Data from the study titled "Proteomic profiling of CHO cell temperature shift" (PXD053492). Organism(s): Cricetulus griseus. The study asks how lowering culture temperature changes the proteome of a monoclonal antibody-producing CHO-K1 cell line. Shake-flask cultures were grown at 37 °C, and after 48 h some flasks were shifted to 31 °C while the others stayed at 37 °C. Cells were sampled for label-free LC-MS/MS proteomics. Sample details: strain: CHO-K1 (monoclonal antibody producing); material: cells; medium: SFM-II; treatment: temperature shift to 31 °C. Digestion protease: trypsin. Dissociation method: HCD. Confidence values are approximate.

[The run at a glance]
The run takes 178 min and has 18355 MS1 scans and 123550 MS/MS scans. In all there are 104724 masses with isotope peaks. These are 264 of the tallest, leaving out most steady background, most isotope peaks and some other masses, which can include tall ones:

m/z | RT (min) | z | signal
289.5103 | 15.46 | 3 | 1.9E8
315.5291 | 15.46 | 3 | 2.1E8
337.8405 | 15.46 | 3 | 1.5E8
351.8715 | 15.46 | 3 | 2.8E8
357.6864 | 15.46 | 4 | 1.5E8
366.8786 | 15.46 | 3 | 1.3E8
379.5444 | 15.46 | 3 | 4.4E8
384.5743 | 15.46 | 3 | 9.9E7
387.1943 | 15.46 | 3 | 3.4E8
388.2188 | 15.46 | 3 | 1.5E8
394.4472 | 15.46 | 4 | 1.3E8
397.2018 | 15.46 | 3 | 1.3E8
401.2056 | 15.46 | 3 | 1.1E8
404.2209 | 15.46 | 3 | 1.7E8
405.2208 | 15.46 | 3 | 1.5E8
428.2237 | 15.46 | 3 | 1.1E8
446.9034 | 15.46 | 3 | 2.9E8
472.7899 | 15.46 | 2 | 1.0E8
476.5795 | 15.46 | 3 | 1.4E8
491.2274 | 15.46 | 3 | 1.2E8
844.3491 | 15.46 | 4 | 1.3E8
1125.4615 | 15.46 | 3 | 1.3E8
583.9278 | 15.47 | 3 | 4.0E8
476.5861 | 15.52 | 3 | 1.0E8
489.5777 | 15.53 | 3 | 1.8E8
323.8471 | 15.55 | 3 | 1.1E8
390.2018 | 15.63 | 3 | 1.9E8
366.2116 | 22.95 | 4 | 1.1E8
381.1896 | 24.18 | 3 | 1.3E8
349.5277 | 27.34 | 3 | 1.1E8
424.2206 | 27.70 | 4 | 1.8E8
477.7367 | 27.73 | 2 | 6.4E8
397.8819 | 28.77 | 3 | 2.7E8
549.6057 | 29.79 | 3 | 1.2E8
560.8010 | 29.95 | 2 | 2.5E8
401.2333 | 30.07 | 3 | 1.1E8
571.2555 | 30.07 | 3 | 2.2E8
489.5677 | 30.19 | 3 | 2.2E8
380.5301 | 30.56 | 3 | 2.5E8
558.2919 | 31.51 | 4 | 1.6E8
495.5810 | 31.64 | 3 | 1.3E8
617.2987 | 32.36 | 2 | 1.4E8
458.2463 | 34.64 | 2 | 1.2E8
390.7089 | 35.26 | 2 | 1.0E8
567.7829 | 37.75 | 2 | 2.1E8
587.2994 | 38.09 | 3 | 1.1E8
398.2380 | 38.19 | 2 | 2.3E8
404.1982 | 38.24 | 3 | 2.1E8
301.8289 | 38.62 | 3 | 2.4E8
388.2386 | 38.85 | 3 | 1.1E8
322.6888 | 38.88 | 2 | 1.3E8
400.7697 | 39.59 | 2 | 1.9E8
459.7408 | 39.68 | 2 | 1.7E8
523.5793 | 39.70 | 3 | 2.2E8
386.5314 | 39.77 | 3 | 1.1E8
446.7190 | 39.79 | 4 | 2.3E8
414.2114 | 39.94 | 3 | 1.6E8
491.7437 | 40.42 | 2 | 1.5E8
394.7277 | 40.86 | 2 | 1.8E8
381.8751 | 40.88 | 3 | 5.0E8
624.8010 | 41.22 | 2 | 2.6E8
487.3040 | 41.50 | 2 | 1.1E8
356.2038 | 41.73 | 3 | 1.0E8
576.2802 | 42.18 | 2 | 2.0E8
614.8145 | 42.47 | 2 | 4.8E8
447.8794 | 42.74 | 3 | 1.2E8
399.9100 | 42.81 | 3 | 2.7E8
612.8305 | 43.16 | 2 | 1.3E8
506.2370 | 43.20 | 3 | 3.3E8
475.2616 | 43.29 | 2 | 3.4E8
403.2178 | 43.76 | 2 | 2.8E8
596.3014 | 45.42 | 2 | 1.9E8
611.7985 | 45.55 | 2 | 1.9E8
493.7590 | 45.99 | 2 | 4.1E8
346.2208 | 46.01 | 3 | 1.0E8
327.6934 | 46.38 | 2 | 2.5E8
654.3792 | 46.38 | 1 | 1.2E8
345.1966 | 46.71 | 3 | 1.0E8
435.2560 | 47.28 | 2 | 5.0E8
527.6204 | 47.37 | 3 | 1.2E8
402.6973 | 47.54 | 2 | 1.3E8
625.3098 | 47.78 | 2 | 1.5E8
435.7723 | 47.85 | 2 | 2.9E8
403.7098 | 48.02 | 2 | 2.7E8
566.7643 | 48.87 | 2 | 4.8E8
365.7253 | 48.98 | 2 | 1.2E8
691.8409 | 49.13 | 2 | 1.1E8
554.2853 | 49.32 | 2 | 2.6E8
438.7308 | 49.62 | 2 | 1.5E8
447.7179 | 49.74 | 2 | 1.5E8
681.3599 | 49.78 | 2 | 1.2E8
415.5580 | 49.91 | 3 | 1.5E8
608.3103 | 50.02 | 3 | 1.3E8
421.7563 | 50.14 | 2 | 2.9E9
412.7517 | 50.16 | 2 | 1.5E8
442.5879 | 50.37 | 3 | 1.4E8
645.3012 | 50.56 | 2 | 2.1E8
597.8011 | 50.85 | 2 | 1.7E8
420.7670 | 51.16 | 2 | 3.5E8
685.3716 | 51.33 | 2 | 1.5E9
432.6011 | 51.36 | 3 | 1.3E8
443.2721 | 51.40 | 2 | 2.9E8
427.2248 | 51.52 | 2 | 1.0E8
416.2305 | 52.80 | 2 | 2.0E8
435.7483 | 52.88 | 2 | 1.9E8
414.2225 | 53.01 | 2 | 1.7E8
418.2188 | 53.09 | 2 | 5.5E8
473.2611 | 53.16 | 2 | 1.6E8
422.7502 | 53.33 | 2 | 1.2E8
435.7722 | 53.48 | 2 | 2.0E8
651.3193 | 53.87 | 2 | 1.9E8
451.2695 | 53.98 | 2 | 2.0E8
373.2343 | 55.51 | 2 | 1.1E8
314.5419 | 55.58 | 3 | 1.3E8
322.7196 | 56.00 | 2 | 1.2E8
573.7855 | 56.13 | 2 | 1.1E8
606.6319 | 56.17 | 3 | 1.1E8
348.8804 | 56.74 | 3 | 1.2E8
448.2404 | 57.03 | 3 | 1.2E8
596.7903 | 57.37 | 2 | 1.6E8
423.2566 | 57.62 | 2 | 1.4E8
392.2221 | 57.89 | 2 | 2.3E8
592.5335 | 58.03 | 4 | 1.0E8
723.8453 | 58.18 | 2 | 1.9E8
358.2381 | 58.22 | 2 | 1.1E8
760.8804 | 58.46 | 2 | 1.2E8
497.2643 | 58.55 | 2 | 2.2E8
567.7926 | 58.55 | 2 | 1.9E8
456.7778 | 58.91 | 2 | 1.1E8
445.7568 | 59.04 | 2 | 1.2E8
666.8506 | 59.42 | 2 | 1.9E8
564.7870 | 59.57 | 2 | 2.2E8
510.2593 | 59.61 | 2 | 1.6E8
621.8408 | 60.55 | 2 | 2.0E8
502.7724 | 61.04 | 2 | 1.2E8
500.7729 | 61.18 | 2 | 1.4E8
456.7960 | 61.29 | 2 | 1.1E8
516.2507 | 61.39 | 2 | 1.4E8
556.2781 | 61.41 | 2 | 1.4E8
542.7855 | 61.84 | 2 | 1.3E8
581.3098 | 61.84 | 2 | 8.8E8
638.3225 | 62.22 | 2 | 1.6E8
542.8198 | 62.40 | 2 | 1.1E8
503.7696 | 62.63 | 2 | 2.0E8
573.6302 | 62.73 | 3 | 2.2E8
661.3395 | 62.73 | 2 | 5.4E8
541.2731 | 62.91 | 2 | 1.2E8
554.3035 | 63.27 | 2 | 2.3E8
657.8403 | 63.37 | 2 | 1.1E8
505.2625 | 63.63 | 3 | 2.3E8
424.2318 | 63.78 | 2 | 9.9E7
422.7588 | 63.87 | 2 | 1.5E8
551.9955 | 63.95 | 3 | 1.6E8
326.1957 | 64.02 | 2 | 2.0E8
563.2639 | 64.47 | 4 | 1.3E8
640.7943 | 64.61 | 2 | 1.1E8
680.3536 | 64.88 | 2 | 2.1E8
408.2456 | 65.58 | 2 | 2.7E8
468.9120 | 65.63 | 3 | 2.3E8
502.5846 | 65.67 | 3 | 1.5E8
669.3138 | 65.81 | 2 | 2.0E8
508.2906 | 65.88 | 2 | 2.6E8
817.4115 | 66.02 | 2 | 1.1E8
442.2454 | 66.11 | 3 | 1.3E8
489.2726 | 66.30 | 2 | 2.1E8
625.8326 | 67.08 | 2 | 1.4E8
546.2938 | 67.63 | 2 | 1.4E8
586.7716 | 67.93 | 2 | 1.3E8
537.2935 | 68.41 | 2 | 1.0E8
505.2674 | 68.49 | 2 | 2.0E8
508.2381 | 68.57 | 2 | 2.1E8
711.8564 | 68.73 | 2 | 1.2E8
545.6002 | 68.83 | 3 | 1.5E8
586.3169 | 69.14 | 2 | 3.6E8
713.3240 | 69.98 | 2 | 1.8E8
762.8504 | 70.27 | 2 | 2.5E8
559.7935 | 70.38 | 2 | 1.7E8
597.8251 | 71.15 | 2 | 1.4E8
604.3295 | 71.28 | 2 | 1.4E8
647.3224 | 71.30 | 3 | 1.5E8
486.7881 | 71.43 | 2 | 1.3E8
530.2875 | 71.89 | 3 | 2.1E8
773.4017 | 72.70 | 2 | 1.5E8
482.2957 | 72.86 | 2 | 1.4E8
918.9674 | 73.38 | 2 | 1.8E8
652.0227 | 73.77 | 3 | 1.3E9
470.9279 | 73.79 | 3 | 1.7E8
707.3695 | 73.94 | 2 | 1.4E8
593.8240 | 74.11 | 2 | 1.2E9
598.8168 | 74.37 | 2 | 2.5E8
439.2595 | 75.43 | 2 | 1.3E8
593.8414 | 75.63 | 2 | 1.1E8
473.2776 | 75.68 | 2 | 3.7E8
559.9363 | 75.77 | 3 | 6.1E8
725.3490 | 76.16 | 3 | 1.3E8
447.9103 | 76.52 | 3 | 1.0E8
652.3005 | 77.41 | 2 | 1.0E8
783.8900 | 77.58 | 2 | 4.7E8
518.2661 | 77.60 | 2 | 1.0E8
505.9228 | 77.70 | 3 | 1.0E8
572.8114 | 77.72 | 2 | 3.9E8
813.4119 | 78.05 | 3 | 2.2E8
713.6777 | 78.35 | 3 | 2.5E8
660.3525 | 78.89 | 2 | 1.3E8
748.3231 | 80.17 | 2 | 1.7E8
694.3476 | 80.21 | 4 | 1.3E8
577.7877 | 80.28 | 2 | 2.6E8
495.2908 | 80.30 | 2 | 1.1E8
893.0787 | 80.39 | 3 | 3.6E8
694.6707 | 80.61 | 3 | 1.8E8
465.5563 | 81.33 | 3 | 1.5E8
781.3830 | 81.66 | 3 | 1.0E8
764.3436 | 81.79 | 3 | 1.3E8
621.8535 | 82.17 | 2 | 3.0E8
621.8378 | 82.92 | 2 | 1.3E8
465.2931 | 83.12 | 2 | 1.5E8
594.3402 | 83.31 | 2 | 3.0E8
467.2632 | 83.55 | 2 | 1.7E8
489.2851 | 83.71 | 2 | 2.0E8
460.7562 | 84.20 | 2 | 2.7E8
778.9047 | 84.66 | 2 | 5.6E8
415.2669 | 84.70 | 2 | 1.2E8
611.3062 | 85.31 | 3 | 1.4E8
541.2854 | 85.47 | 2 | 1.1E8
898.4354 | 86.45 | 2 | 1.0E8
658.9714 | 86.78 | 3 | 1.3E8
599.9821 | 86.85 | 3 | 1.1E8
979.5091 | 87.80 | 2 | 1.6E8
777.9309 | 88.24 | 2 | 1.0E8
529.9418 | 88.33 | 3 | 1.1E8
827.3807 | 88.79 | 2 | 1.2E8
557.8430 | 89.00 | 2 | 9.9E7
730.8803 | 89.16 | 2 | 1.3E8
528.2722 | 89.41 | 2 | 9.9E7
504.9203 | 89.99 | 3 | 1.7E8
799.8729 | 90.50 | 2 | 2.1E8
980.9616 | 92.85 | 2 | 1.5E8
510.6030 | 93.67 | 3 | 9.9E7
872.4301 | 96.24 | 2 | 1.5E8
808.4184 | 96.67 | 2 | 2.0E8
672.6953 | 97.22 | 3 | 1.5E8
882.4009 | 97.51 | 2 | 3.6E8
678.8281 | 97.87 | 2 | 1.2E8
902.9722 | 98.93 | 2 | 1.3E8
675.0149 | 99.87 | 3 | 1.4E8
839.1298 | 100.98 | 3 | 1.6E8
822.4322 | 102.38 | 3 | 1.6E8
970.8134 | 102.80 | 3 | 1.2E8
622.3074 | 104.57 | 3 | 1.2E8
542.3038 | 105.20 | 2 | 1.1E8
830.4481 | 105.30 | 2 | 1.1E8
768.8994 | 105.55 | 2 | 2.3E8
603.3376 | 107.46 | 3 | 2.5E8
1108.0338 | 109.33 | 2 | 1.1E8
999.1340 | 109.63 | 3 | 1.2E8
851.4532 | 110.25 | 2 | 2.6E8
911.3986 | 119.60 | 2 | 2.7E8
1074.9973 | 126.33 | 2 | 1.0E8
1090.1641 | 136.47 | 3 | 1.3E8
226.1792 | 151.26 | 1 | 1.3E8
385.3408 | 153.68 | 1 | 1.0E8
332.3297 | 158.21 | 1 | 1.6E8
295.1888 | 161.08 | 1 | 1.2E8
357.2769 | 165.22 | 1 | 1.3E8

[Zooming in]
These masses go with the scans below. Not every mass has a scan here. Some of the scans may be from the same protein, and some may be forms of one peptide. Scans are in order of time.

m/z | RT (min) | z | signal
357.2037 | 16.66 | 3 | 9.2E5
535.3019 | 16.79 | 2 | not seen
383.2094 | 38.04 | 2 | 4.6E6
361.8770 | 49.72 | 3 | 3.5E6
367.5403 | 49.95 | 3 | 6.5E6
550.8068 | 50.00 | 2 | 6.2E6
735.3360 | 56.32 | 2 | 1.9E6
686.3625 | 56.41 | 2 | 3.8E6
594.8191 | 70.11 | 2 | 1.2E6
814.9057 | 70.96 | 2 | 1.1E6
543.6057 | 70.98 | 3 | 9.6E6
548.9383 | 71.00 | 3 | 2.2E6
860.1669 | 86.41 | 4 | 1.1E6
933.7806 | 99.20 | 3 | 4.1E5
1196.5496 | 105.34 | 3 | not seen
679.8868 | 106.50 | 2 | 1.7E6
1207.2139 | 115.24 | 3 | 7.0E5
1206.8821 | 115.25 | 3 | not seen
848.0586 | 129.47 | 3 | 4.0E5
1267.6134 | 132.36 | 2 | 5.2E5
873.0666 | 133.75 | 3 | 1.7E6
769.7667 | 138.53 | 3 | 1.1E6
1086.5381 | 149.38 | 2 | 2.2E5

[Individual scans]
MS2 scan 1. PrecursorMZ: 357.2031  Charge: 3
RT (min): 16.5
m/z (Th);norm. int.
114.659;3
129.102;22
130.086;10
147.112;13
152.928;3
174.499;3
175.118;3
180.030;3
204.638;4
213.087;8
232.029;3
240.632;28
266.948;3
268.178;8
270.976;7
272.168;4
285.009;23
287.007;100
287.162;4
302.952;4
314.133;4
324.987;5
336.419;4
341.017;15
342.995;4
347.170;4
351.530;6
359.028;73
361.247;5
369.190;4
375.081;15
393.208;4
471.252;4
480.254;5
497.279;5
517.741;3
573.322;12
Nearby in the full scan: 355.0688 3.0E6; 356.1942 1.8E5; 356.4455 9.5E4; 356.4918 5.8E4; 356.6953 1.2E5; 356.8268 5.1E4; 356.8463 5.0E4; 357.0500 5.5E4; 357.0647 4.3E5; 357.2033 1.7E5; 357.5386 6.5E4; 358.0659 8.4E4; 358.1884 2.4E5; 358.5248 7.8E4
Top hit: KRPDPDTLK [99%]
From: Ribosomal L1 domain-containing protein 1 (Rsl1d1, G3GWL7)
Assignments:
mz,ion
129.102,y1-H2O
130.086,y1-NH3
147.112,y1
240.632,b4-NH3++
268.178,b2-NH3
287.162,y5++
314.133,int(PDT)
351.530,p-NH3+++
361.247,y3
393.208,y7++
471.252,y8++
480.254,b4-NH3
497.279,b4
573.322,y5

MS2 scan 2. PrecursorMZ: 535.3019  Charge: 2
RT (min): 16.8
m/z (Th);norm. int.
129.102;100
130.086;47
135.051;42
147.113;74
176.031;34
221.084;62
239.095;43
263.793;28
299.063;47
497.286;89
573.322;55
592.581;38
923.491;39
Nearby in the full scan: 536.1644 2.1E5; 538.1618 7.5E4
The same neutral mass as scan 1, at another charge and at about the same time. Shared peaks include scan 1's b4, y1 and y5.
Top hit: KRPDPDTLK [90%]
From: Ribosomal L1 domain-containing protein 1 (Rsl1d1, G3GWL7)
Assignments:
mz,ion
129.102,y1-H2O
130.086,y1-NH3
147.113,y1
497.286,b4
573.322,y5
923.491,b8

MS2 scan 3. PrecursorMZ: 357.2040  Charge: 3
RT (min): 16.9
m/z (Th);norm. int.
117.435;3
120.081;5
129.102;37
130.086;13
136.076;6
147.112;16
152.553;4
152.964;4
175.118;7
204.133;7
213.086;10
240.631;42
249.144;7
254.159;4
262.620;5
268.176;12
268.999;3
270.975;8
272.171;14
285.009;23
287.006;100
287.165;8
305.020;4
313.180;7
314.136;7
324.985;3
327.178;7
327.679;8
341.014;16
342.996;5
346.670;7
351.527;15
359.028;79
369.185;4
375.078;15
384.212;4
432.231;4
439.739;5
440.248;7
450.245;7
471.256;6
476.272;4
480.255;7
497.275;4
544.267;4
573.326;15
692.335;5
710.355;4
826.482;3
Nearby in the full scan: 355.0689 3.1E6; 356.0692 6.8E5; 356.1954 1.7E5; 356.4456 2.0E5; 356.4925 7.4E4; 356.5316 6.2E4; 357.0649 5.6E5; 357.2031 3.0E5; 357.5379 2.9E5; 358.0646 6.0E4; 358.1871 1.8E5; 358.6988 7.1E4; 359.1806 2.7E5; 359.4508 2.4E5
The same neutral mass as scan 2, at another charge and at about the same time. The peaks in common include that scan's b4, y1 and y5.
Top hit: KRPDPDTLK [98%]
From: Ribosomal L1 domain-containing protein 1 (Rsl1d1, G3GWL7)
Assignments:
mz,ion
129.102,y1-H2O
130.086,y1-NH3
147.112,y1
240.631,b4-NH3++
249.144,b4++
268.176,b2-NH3
287.165,y5++
314.136,int(PDT)
346.670,b6-NH3++
351.527,p-NH3+++
369.185,int(RPD)
471.256,y8++
476.272,y4
480.255,b4-NH3
497.275,b4
573.326,y5
692.335,b6-NH3

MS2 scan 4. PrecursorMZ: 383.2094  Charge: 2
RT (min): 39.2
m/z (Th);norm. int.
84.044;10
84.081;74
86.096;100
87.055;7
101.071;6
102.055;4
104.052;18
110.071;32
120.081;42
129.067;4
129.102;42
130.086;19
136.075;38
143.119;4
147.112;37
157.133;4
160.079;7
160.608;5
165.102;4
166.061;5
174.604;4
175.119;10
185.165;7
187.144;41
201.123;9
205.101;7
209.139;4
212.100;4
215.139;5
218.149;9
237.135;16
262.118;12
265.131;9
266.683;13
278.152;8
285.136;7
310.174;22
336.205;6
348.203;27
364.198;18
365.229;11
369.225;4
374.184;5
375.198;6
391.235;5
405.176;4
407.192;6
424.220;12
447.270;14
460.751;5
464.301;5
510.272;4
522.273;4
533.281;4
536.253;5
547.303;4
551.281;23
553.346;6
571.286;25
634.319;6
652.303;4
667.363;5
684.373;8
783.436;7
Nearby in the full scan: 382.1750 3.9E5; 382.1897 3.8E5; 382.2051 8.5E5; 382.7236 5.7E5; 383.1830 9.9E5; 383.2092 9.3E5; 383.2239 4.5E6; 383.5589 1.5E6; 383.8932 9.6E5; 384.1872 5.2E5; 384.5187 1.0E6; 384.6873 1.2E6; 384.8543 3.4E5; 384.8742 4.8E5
Top hit: no confident match
Several fragments fit a peptide of similar m/z: KVHVIFNYK, charge 3, m/z 383.22; its peaks: y1 147.112, y2 310.174, b3 365.229, y3 424.220, b4 464.301, y4 571.286, y5 684.373, y6 783.436

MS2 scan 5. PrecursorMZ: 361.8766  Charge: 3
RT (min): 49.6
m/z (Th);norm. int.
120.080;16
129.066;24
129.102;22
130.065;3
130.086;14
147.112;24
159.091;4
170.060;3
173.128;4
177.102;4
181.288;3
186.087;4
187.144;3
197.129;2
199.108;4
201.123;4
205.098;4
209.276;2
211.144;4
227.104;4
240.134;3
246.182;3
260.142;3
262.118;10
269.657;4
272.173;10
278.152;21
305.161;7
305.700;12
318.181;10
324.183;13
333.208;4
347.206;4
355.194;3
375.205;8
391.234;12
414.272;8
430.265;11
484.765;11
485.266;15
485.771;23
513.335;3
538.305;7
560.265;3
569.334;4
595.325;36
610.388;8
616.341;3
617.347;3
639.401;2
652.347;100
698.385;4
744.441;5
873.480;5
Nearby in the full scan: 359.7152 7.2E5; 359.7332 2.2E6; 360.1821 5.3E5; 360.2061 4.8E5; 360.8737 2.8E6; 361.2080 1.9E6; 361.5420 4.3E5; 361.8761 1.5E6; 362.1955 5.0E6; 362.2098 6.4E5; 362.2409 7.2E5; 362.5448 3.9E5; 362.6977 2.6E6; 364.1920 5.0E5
Top hit: LPEKWPSVK [99%]
From: Ribosomal L1 domain-containing protein 1 (Rsl1d1, G3GWL7)
Assignments:
mz,ion
129.102,y1-H2O
130.086,y1-NH3
147.112,y1
159.091,Imm-W
211.144,b2
246.182,y2
324.183,y8+++
333.208,y3
430.265,y4
485.771,y8++
616.341,y5
744.441,y6
873.480,y7
Probable co-eluting peptide: AGGFLMK, charge 2, m/z 362.20; its peaks: b2 129.066, b3 186.087, y2 278.152, y3 391.234, y4 538.305, y5 595.325, y6 652.347

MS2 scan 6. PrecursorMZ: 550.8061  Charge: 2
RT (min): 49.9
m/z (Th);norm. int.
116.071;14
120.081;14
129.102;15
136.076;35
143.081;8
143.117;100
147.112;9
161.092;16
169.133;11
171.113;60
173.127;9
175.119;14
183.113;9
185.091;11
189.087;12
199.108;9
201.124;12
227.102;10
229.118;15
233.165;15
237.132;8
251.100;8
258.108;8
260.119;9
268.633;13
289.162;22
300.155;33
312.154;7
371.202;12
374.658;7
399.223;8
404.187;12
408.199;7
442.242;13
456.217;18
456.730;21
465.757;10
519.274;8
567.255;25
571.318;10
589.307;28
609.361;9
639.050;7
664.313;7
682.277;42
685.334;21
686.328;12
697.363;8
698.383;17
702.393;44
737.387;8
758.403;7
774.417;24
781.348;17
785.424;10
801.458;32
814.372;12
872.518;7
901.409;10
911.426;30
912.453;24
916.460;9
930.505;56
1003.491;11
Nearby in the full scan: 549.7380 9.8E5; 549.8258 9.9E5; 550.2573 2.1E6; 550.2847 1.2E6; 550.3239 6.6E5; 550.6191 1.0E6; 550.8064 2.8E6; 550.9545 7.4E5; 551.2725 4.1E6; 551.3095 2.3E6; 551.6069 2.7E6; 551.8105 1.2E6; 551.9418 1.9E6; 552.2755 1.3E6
Top hit: AVEVLFAHSK [99%]
From: Ribosomal L1 domain-containing protein 1 (Rsl1d1, G3GWL7)
Assignments:
mz,ion
120.081,Imm-F
129.102,y1-H2O
143.117,a2
147.112,y1
171.113,b2
300.155,b3
371.202,y3
399.223,b4
442.242,y4
465.757,y8++
589.307,y5
702.393,y6
801.458,y7
930.505,y8
Probable co-eluting peptide: IFQKGEAPVDYDGGR, charge 3, m/z 551.27; its peaks: y1 175.119, y3 289.162, y4 404.187, y5 567.255, y6 682.277, b7 774.417, y7 781.348

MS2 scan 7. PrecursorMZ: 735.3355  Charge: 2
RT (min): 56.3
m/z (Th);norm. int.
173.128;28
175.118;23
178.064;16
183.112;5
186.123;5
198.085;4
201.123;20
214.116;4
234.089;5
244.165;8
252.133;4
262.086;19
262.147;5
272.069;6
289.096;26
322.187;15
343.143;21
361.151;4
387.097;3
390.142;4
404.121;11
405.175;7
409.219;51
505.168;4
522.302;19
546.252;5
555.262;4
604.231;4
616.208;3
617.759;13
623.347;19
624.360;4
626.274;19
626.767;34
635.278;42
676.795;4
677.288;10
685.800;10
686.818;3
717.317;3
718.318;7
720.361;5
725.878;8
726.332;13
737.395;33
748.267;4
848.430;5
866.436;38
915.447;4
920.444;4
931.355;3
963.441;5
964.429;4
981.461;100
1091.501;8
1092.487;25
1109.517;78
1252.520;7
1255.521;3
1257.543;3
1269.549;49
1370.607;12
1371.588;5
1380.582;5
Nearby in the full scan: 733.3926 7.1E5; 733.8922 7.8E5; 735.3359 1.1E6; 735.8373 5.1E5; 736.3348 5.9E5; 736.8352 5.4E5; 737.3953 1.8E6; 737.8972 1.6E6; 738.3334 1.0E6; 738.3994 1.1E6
Top hit: VTC[Carbamidomethyl]QDENTLSFR [99%]
From: Ribosomal L1 domain-containing protein 1 (Rsl1d1, G3GWL7)
Assignments:
mz,ion
173.128,a2
175.118,y1
183.112,b2-H2O
201.123,b2
234.089,int(TC[Carbamidomethyl]-CO)
262.086,int(TC[Carbamidomethyl])
289.096,int(C[Carbamidomethyl]Q)
322.187,y2
343.143,b3-H2O
361.151,b3
390.142,int(TC[Carbamidomethyl]Q)
404.121,int(C[Carbamidomethyl]QD)
409.219,y3
505.168,int(TC[Carbamidomethyl]QD)
522.302,y4
546.252,y9-H2O++
555.262,y9++
604.231,b5
623.347,y5
626.274,y10-H2O++
626.767,y10-NH3++
635.278,y10++
676.795,y11-H2O++
677.288,y11-NH3++
685.800,y11++
720.361,y6-NH3
726.332,p-H2O++
737.395,y6
848.430,y7-H2O
866.436,y7
931.355,b8-NH3
963.441,y8-H2O
964.429,y8-NH3
981.461,y8
1091.501,y9-H2O
1092.487,y9-NH3
1109.517,y9
1252.520,y10-NH3
1269.549,y10
1370.607,y11

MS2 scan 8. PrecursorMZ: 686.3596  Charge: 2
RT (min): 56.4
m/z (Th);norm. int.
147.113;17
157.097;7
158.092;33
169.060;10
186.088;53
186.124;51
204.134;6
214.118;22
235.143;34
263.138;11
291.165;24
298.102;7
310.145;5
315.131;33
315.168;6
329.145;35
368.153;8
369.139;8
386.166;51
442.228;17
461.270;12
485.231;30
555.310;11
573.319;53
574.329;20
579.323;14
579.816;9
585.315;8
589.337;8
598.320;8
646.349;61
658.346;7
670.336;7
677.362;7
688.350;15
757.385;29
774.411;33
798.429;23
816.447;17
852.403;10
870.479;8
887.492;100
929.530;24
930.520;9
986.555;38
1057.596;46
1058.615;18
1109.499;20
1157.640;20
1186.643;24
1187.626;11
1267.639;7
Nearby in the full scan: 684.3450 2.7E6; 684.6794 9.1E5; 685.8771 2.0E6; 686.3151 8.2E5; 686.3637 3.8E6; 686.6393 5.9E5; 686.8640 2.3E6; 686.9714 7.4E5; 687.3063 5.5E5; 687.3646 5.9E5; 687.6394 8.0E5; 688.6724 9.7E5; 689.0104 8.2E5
Top hit: NAEAVLQGQGLSGK [99%]
From: Protein flightless-1 homolog (Flii, A0A9J7GCW7)
Assignments:
mz,ion
147.113,y1
158.092,a2
169.060,b2-NH3
186.088,b2
186.124,y2-H2O
204.134,y2
291.165,y3
298.102,b3-NH3
315.131,b3
315.168,y7-NH3++
368.153,b4-H2O
369.139,b4-NH3
386.166,b4
461.270,y5
485.231,b5
585.315,y12-NH3++
589.337,y6
598.320,b6
646.349,y7
677.362,p-H2O++
757.385,y8-NH3
774.411,y8
870.479,y9-NH3
887.492,y9
986.555,y10
1057.596,y11
1186.643,y12
Probable co-eluting peptide: NVDILKDPETVK, charge 2, m/z 685.88; its peaks: b2 214.118, b3 329.145, b4 442.228, b5 555.310, y5 573.319, y6 688.350, b7 798.429, y7 816.447, y8 929.530, y10 1157.640

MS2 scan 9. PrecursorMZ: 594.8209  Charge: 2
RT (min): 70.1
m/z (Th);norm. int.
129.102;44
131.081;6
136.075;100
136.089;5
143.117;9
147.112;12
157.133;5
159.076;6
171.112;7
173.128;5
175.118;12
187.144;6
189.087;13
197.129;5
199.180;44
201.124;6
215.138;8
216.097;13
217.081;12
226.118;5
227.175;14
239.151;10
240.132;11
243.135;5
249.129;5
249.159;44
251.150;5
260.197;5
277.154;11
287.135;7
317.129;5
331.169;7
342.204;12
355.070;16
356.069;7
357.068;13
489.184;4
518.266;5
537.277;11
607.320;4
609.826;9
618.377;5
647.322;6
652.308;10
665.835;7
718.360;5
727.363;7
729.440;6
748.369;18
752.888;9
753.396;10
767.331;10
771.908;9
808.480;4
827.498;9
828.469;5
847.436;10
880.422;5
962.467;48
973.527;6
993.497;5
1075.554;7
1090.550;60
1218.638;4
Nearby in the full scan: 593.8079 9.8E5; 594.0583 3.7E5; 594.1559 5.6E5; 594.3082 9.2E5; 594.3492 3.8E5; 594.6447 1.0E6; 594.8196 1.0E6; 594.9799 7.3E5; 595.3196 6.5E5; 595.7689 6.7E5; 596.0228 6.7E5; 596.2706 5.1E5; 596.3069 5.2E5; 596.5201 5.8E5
Top hit: LIDVTEEELK [99%]
From: Cytochrome b5 reductase 4 (LOC100760537, G3GTC5)
Assignments:
mz,ion
129.102,y1-H2O
147.112,y1
199.180,a2
227.175,b2
260.197,y2
342.204,b3
489.184,int(TEEE)
647.322,y5
748.369,y6
847.436,y7
962.467,y8
1075.554,y9
Probable co-eluting peptide: YLSAQKPLLDDSQFR, charge 3, m/z 594.31; its peaks: y1 175.118, b2 277.154, y4 537.277, y5 652.308, y6 767.331, y8 993.497, y9 1090.550

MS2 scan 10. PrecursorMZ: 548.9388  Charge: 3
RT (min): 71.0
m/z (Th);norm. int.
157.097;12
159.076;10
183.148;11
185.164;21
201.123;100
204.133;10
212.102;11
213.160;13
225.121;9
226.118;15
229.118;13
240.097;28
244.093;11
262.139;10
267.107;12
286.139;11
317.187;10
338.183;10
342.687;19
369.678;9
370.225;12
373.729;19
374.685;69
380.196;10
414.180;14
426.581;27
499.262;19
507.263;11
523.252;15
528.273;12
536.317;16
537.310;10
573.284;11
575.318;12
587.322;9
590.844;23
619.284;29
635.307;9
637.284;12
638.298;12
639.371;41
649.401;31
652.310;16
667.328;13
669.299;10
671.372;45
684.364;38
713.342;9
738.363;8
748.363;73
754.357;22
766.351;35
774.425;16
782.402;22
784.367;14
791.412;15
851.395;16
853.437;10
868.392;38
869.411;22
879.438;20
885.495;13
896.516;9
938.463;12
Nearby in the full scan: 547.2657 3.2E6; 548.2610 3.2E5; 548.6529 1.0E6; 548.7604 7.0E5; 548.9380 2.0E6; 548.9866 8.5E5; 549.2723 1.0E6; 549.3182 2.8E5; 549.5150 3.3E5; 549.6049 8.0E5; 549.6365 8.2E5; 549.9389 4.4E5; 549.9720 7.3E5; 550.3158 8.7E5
Top hit: EQIEHFIPQM[Oxidation]TAGK [99%]
From: Long-chain specific acyl-CoA dehydrogenase, mitochondrial (Acadl, A0A061IJV6)
Assignments:
mz,ion
204.133,y2
240.097,b2-H2O
342.687,y7-CH4SO++
374.685,y7++
523.252,y5
573.284,y10++
619.284,b5-H2O
635.307,b10++
637.284,b5
684.364,y7-CH4SO
748.363,y7
766.351,b6-H2O
784.367,b6
879.438,b7-H2O
Probable co-eluting peptide: ISHVVLPVQPENALK, charge 3, m/z 548.65; its peaks: b2 201.123, b3 338.183, b5 536.317, b6 649.401, y6 671.372

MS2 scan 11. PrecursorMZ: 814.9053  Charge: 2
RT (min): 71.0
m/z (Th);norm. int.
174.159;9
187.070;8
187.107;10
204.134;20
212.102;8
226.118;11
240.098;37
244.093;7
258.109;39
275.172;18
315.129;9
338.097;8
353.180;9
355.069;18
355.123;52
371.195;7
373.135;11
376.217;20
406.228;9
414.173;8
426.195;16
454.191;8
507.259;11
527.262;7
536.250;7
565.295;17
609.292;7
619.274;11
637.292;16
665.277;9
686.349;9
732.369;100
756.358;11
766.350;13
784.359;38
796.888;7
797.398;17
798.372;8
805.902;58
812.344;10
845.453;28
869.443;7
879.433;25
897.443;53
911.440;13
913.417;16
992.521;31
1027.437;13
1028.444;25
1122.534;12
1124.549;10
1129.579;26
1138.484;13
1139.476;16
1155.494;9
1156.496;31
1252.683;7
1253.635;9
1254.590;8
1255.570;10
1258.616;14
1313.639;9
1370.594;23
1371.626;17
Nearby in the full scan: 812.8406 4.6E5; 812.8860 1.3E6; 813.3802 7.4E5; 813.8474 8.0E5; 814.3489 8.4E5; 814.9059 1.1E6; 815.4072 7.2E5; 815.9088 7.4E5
Relative to scan 10, the neutral mass is about 16.00 Da lighter. Recurring here: scan 10's b5, b6 and y2. Shifted by that mass, divided by the ion's charge: scan 10's y5 to 507.259, y7 to 732.369, y10++ to 565.295.
Top hit: EQIEHFIPQMTAGK [99%]
From: Long-chain specific acyl-CoA dehydrogenase, mitochondrial (Acadl, A0A061IJV6)
Assignments:
mz,ion
187.107,y2-NH3
204.134,y2
226.118,int(PQ)
240.098,b2-H2O
258.109,b2
275.172,y3
353.180,b3-H2O
371.195,b3
376.217,y4
414.173,int(EHF)
507.259,y5
527.262,int(IEHF)
565.295,y10++
619.274,b5-H2O
637.292,b5
686.349,y12++
732.369,y7
766.350,b6-H2O
784.359,b6
805.902,p-H2O++
845.453,y8
869.443,a7
879.433,b7-H2O
897.443,b7
992.521,y9
1129.579,y10
1258.616,y11

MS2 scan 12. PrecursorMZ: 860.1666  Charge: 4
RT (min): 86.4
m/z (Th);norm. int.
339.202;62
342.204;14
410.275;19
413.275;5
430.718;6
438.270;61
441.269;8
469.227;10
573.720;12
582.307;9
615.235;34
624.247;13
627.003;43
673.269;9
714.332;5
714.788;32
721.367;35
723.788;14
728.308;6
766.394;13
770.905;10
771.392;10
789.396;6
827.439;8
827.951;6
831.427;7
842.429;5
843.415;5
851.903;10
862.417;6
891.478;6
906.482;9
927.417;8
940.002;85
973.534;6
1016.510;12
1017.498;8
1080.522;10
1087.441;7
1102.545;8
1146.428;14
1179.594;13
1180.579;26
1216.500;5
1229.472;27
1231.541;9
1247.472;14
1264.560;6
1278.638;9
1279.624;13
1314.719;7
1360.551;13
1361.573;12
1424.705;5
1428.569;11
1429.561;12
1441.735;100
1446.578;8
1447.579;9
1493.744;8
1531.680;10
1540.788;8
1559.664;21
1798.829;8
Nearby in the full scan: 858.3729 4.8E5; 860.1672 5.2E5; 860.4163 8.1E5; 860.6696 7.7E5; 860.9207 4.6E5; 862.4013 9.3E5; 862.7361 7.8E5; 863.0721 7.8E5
Top hit: AQPERTDEC[Carbamidomethyl]EETIPQLVPIEEIPNKENMK [90%]
From: Ribosomal L1 domain-containing protein 1 (Rsl1d1, G3GWL7)
Assignments:
mz,ion
339.202,int(IPQ)
430.718,y7++
438.270,int(PQLV)
469.227,int(PIEE)
582.307,b5
627.003,y16+++
673.269,b11++
714.788,b12-H2O++
721.367,y12++
723.788,b12++
770.905,y13++
827.439,y14++
842.429,y7-H2O
891.478,y15++
927.417,b8
940.002,y16++
1087.441,b9
1102.545,y9
1216.500,b10
1424.705,y12-NH3
1428.569,b12-H2O
1429.561,b12-NH3
1441.735,y12
1446.578,b12
1447.579,b12 iso1
1540.788,y13
1559.664,b13

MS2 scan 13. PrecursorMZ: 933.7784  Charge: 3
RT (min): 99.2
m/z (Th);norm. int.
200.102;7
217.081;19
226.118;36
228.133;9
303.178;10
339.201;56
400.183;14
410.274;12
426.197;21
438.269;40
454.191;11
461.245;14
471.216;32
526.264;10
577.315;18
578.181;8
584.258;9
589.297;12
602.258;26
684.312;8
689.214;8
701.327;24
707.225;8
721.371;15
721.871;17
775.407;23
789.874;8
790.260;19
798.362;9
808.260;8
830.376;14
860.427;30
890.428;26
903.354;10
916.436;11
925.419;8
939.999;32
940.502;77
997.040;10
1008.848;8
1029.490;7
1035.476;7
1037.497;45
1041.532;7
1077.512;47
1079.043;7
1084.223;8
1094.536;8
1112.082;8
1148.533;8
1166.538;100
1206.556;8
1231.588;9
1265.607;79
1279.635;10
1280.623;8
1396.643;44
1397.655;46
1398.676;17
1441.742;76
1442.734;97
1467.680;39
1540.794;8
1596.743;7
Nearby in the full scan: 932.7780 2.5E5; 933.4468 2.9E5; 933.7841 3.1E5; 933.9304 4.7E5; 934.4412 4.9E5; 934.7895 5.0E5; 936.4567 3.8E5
Against scan 12, this peptide measures about 638.32 Da lighter. Recurring here: scan 12's y12, y12++, y13 and y16++. Moved by the same mass: that scan's b10 to 578.181 (b5 here), b12 to 808.260 (b7 here).
Top hit: TDECEETIPQLVPIEEIPNKENMK [90%]
From: Ribosomal L1 domain-containing protein 1 (Rsl1d1, G3GWL7)
Assignments:
mz,ion
217.081,b2
578.181,b5
689.214,b6-H2O
707.225,b6
721.371,y12++
721.871,y12++ iso1
790.260,b7-H2O
808.260,b7
860.427,y7
903.354,b8-H2O
939.999,y16++
1231.588,y10
1441.742,y12
1442.734,y12 iso1
1540.794,y13

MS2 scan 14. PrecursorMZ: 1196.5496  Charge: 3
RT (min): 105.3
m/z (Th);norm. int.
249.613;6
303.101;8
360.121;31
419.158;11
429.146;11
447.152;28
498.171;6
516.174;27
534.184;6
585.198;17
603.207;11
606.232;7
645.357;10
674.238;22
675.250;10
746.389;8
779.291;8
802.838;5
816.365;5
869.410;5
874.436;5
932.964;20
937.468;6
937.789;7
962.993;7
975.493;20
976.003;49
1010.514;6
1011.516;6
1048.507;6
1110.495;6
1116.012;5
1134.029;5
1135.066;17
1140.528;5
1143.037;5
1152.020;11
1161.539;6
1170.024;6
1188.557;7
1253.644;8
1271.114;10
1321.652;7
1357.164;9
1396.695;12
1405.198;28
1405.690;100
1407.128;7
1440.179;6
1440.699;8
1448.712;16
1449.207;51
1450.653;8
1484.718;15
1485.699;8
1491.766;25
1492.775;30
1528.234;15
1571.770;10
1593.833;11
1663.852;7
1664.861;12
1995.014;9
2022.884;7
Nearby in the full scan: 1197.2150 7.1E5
Top hit: [Acetyl]-MEGSSSASPATSADTATAMQATPAALEHLDQEQIK [90%]
From: Ribosomal L1 domain-containing protein 1 (Rsl1d1, G3GWL7)
Assignments:
mz,ion
303.101,b2
360.121,b3
419.158,a4
429.146,b4-H2O
447.152,b4
516.174,b5-H2O
534.184,b5
603.207,b6-H2O
645.357,y5
674.238,b7-H2O
746.389,y13++
779.291,b8
1010.514,y8
1011.516,y8 iso1
1396.695,y27-NH3++
1405.198,y27++
1440.179,y28-NH3++
1448.712,y28++
1449.207,y28++ iso1
1491.766,y13
1492.775,y13 iso1
1663.852,y15
1664.861,y15 iso1

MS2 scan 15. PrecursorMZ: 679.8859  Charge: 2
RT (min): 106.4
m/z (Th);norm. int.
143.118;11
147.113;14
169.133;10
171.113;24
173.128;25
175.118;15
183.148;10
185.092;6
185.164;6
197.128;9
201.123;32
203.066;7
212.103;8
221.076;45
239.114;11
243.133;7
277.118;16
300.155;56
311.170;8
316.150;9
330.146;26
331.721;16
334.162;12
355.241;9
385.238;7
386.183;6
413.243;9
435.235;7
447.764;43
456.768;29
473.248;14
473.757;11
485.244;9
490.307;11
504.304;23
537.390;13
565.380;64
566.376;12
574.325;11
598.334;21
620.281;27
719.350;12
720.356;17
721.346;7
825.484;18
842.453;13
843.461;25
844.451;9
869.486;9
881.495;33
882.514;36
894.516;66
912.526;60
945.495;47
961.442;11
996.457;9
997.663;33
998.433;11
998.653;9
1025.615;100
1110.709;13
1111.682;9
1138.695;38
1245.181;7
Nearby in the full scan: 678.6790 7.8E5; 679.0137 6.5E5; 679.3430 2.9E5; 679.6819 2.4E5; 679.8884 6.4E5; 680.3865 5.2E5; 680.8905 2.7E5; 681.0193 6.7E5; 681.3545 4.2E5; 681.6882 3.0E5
Top hit: VRVPLPYSILSD [99%]
From: Ribosomal L1 domain-containing protein 1 (Rsl1d1, G3GWL7)
Assignments:
mz,ion
169.133,int(VP-CO)
173.128,int(SI-CO)
197.128,int(VP)
201.123,int(SI)
203.066,y2-H2O
221.076,y2
316.150,y3-H2O
331.721,b6++
334.162,y3
355.241,b3
447.764,b8-H2O++
456.768,b8++
504.304,b9-H2O++
565.380,b5
574.325,int(PYSIL)
894.516,b8-H2O
912.526,b8
1025.615,b9
1138.695,b10

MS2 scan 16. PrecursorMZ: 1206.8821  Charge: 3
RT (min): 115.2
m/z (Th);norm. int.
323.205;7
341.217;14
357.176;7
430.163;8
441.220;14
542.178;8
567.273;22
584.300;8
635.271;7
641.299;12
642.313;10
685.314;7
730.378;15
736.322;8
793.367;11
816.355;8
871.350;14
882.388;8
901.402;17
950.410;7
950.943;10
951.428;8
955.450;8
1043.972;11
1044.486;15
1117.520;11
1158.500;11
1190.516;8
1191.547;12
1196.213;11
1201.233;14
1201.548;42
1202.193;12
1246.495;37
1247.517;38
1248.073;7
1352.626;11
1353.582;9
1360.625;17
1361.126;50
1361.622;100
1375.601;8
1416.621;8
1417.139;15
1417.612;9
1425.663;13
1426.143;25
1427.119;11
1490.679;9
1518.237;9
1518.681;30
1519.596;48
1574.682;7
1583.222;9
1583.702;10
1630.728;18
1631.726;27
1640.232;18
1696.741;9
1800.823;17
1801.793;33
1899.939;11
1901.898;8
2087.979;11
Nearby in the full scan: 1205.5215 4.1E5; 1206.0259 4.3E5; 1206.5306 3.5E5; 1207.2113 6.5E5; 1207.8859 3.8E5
Top hit: QVINEGEEPENFFWVGIGAQKPYDDDAEYMK [90%]
From: Protein flightless-1 homolog (Flii, A0A9J7GCW7)
Assignments:
mz,ion
323.205,b3-H2O
341.217,b3
357.176,int(INE)
441.220,y3
567.273,b5-NH3
584.300,b5
641.299,y5
871.350,y7
882.388,b8-NH3
1246.495,y10
1360.625,y23++
1361.126,y23++ iso1
1361.622,y23++ iso2
1416.621,y24-NH3++
1630.728,y14
1631.726,y14 iso1
1800.823,y16
1801.793,b15-NH3

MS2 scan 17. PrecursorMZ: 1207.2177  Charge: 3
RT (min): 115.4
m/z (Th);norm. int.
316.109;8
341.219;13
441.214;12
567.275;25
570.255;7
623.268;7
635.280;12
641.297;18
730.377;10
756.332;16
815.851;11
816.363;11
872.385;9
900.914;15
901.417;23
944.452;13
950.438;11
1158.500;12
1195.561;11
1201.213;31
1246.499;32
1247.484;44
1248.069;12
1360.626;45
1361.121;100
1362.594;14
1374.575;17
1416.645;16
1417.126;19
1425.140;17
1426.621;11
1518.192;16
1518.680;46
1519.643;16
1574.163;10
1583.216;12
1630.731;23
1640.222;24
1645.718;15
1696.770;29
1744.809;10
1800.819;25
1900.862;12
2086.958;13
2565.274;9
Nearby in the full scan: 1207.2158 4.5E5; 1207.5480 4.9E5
Top hit: QVINEGEEPEN[Deamidated]FFWVGIGAQKPYDDDAEYMK [40%]; else QVINEGEEPENFFWVGIGAQKPYDDDAEYMK isolated at M+1 [25%]; else QVIN[Deamidated]EGEEPENFFWVGIGAQKPYDDDAEYMK [5%]
From: Protein flightless-1 homolog (Flii, A0A9J7GCW7), if the peptide is right
Assignments for the leading candidate:
mz,ion
341.219,b3
441.214,y3
567.275,b5-NH3
570.255,y4
641.297,y5
756.332,y6
815.851,y14++
872.385,y15++
900.914,y16++
901.417,y16++ iso1
950.438,y17++
1201.213,p-H2O+++
1246.499,y10
1248.069,y21++
1361.121,y23++
1374.575,y11
1416.645,y24-H2O++
1417.126,y24-NH3++
1518.680,y26++
1574.163,y27-H2O++
1583.216,y27++
1630.731,y14
1640.222,y28++
1696.770,y29++
1800.819,y16

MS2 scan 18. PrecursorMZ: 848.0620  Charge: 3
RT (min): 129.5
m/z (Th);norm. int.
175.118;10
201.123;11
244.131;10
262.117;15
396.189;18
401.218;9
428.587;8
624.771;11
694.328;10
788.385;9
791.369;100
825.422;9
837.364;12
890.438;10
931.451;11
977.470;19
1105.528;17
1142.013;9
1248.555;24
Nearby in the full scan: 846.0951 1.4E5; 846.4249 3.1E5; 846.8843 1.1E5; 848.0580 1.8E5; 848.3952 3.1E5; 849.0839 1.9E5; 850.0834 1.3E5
Top hit: FNLDEFQEVWQQSVPEGMTTR isolated at M+1 [90%]
From: Sister chromatid cohesion protein DCC1 (LOC118237659, A0A9J7GJK9)
Assignments:
mz,ion
175.118,y1
262.117,b2
396.189,y7++
791.369,y7
890.438,y8
977.470,y9
1105.528,y10

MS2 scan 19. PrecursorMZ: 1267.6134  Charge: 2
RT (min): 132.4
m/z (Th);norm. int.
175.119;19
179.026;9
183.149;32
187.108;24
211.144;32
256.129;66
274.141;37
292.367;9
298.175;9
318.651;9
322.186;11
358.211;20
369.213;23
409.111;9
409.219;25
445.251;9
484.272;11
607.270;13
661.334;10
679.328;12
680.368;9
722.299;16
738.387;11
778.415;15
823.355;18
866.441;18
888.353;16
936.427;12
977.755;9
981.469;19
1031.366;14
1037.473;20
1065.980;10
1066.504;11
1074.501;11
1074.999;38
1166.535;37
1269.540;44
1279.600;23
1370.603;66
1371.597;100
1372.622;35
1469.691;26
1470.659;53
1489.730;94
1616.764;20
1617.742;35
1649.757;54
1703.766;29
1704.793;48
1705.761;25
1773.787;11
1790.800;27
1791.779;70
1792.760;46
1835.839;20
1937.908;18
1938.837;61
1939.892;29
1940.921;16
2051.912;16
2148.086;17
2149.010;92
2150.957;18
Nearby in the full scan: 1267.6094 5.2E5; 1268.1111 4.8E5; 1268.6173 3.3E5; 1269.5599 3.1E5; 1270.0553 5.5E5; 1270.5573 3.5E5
Compared with scan 7, the neutral mass is about 1064.56 Da heavier. The peaks in common include that scan's y1, y2, y3, y7, y8, y10 and y11.
Top hit: SVSLPIFSSFVTC[Carbamidomethyl]QDENTLSFR [99%]
From: Ribosomal L1 domain-containing protein 1 (Rsl1d1, G3GWL7)
Assignments:
mz,ion
175.119,y1
187.108,b2
256.129,b3-H2O
274.141,b3
298.175,int(SLP)
322.186,y2
358.211,int(PIF)
369.213,b4-H2O
409.219,y3
484.272,b5
866.441,y7
981.469,y8
1065.980,y18-NH3++
1074.501,y18++
1269.540,y10
1370.603,y11
1371.597,y11 iso1
1469.691,y12
1616.764,y13
1703.766,y14
1773.787,y15-NH3
1790.800,y15
1937.908,y16

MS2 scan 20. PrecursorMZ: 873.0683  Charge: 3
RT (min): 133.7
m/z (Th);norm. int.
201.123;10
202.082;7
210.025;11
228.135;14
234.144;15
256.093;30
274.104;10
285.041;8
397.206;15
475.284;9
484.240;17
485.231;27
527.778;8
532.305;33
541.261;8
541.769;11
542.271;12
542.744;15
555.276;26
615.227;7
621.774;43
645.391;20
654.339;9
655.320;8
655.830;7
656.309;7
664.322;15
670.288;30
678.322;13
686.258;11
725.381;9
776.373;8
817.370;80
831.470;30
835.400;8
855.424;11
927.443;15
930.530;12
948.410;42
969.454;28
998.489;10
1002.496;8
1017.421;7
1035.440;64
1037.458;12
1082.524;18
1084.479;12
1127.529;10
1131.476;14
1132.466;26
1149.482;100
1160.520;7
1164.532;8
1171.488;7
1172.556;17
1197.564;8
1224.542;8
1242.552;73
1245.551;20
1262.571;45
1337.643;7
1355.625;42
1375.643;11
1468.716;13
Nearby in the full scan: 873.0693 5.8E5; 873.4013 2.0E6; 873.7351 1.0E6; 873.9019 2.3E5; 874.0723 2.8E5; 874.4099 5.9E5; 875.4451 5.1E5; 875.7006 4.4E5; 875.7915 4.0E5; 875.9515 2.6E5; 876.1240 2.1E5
Top hit: ASDPDEAKLAEDILNSMFDASYSK [99%]
From: Protein flightless-1 homolog (Flii, A0A9J7GCW7)
Assignments:
mz,ion
202.082,int(NS)
228.135,int(LN)
234.144,y2
256.093,b3-H2O
274.104,b3
397.206,y3
484.240,y4
541.261,int(PDEAK)
555.276,y5
615.227,b6
621.774,b12++
678.322,b13++
686.258,b7
817.370,y7
835.400,b16++
927.443,b9
948.410,y8
998.489,b10
1017.421,y9-H2O
1035.440,y9
1127.529,b11
1131.476,y10-H2O
1132.466,y10-NH3
1149.482,y10
1172.556,y21++
1224.542,b12-H2O
1242.552,b12
1245.551,y11-NH3
1262.571,y11
1337.643,b13-H2O
1355.625,b13
1375.643,y12
1468.716,b14

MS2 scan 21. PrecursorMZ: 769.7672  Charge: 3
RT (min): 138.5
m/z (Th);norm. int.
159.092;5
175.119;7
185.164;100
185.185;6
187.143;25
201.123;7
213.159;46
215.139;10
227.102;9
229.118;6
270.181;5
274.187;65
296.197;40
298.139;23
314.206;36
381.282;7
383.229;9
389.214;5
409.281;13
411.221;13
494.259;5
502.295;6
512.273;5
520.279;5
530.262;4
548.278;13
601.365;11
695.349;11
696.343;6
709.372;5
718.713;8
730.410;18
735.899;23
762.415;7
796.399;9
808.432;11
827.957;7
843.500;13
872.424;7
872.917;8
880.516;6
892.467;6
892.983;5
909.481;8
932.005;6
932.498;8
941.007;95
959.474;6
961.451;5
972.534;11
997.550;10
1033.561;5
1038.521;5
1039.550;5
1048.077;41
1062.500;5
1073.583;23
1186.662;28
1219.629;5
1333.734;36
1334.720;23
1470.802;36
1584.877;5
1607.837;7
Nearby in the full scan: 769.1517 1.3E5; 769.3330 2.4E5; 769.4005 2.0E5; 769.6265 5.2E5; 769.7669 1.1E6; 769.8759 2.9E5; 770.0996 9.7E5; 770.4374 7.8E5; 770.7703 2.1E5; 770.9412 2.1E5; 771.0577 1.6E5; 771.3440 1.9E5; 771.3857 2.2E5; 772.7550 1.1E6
Top hit: LVTLPEAIHFLTEIEVLDVR [99%]
From: Protein flightless-1 homolog (Flii, A0A9J7GCW7)
Assignments:
mz,ion
175.119,y1
185.164,a2
187.143,int(TL-CO)
201.123,int(VT)
213.159,b2
215.139,int(TL)
227.102,int(PE)
229.118,int(EV)
274.187,y2
296.197,b3-H2O
298.139,int(PEA)
314.206,b3
389.214,y3
409.281,b4-H2O
411.221,int(LPEA)
502.295,y4
548.278,int(PEAIH)
601.365,y5
695.349,int(PEAIHF)
730.410,y6
735.899,y12++
827.957,y14++
843.500,y7
932.005,y16-H2O++
932.498,y16-NH3++
941.007,y16++
972.534,y8
997.550,y17++
1039.550,y18-NH3++
1048.077,y18++
1073.583,y9
1186.662,y10
1333.734,y11
1470.802,y12

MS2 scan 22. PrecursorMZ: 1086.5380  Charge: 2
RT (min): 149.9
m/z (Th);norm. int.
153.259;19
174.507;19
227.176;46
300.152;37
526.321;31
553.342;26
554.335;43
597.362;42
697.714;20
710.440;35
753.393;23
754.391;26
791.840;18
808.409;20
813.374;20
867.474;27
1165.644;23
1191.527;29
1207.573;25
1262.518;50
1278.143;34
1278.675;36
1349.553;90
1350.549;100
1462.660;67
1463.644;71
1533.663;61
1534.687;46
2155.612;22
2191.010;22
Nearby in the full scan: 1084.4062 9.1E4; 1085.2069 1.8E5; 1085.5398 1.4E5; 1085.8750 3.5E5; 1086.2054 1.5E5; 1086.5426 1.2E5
Top hit: LLIADLAISACEFMFEETR [90%]
From: Long-chain specific acyl-CoA dehydrogenase, mitochondrial (Acadl, A0A061IJV6)
Assignments:
mz,ion
227.176,b2
526.321,b5
710.440,b7
1262.518,y10
1349.553,y11
1350.549,y11 iso1
1462.660,y12
1533.663,y13

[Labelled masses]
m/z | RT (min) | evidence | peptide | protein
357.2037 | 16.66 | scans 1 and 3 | KRPDPDTLK | Rsl1d1
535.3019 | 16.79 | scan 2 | KRPDPDTLK | Rsl1d1
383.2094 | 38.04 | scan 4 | unknown | -
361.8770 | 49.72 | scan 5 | LPEKWPSVK | Rsl1d1
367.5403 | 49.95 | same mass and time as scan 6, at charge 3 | AVEVLFAHSK | Rsl1d1
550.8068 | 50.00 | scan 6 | AVEVLFAHSK | Rsl1d1
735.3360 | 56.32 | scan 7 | VTC[Carbamidomethyl]QDENTLSFR | Rsl1d1
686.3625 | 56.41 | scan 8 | NAEAVLQGQGLSGK | Flii
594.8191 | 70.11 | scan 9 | LIDVTEEELK | Cytochrome b5 reductase 4 (G3GTC5)
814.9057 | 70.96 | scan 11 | EQIEHFIPQMTAGK | Acadl
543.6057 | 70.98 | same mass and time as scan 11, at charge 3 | EQIEHFIPQMTAGK | Acadl
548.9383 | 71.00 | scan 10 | EQIEHFIPQM[Oxidation]TAGK | Acadl
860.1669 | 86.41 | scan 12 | AQPERTDEC[Carbamidomethyl]EETIPQLVPIEEIPNKENMK | Rsl1d1
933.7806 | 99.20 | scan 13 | TDECEETIPQLVPIEEIPNKENMK | Rsl1d1
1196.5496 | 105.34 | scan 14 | [Acetyl]-MEGSSSASPATSADTATAMQATPAALEHLDQEQIK | Rsl1d1
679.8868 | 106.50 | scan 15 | VRVPLPYSILSD | Rsl1d1
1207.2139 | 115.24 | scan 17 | QVINEGEEPEN[Deamidated]FFWVGIGAQKPYDDDAEYMK (only a guess) | Flii, if the peptide is right
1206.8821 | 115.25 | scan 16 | QVINEGEEPENFFWVGIGAQKPYDDDAEYMK | Flii
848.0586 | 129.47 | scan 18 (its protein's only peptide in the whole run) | FNLDEFQEVWQQSVPEGMTTR isolated at M+1 | Sister chromatid cohesion protein DCC1 (A0A9J7GJK9) (rests on one peptide)
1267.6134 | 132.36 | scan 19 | SVSLPIFSSFVTC[Carbamidomethyl]QDENTLSFR | Rsl1d1
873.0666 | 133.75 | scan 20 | ASDPDEAKLAEDILNSMFDASYSK | Flii
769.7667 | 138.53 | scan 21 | LVTLPEAIHFLTEIEVLDVR | Flii
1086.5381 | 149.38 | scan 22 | LLIADLAISACEFMFEETR | Acadl

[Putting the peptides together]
- Scans 1, 2, 3, 5, 6, 7, 12, 13, 14, 15 and 19: 9 peptides of Ribosomal L1 domain-containing protein 1 (Rsl1d1, G3GWL7). These scans cover residues 1-35, 37-46, 77-88, 237-245, 254-275, 333-361 and 374-382 of its 442 residues.
- Scans 8, 16, 20 and 21: 4 peptides of Protein flightless-1 homolog (Flii, A0A9J7GCW7). These scans cover residues 352-371, 849-862 and 1110-1164 of its 1271 residues. Scan 17 may belong here too.
- Scans 10, 11 and 22: 2 peptides of Long-chain specific acyl-CoA dehydrogenase, mitochondrial (Acadl, A0A061IJV6). These scans cover residues 152-165 and 293-311 of its 430 residues.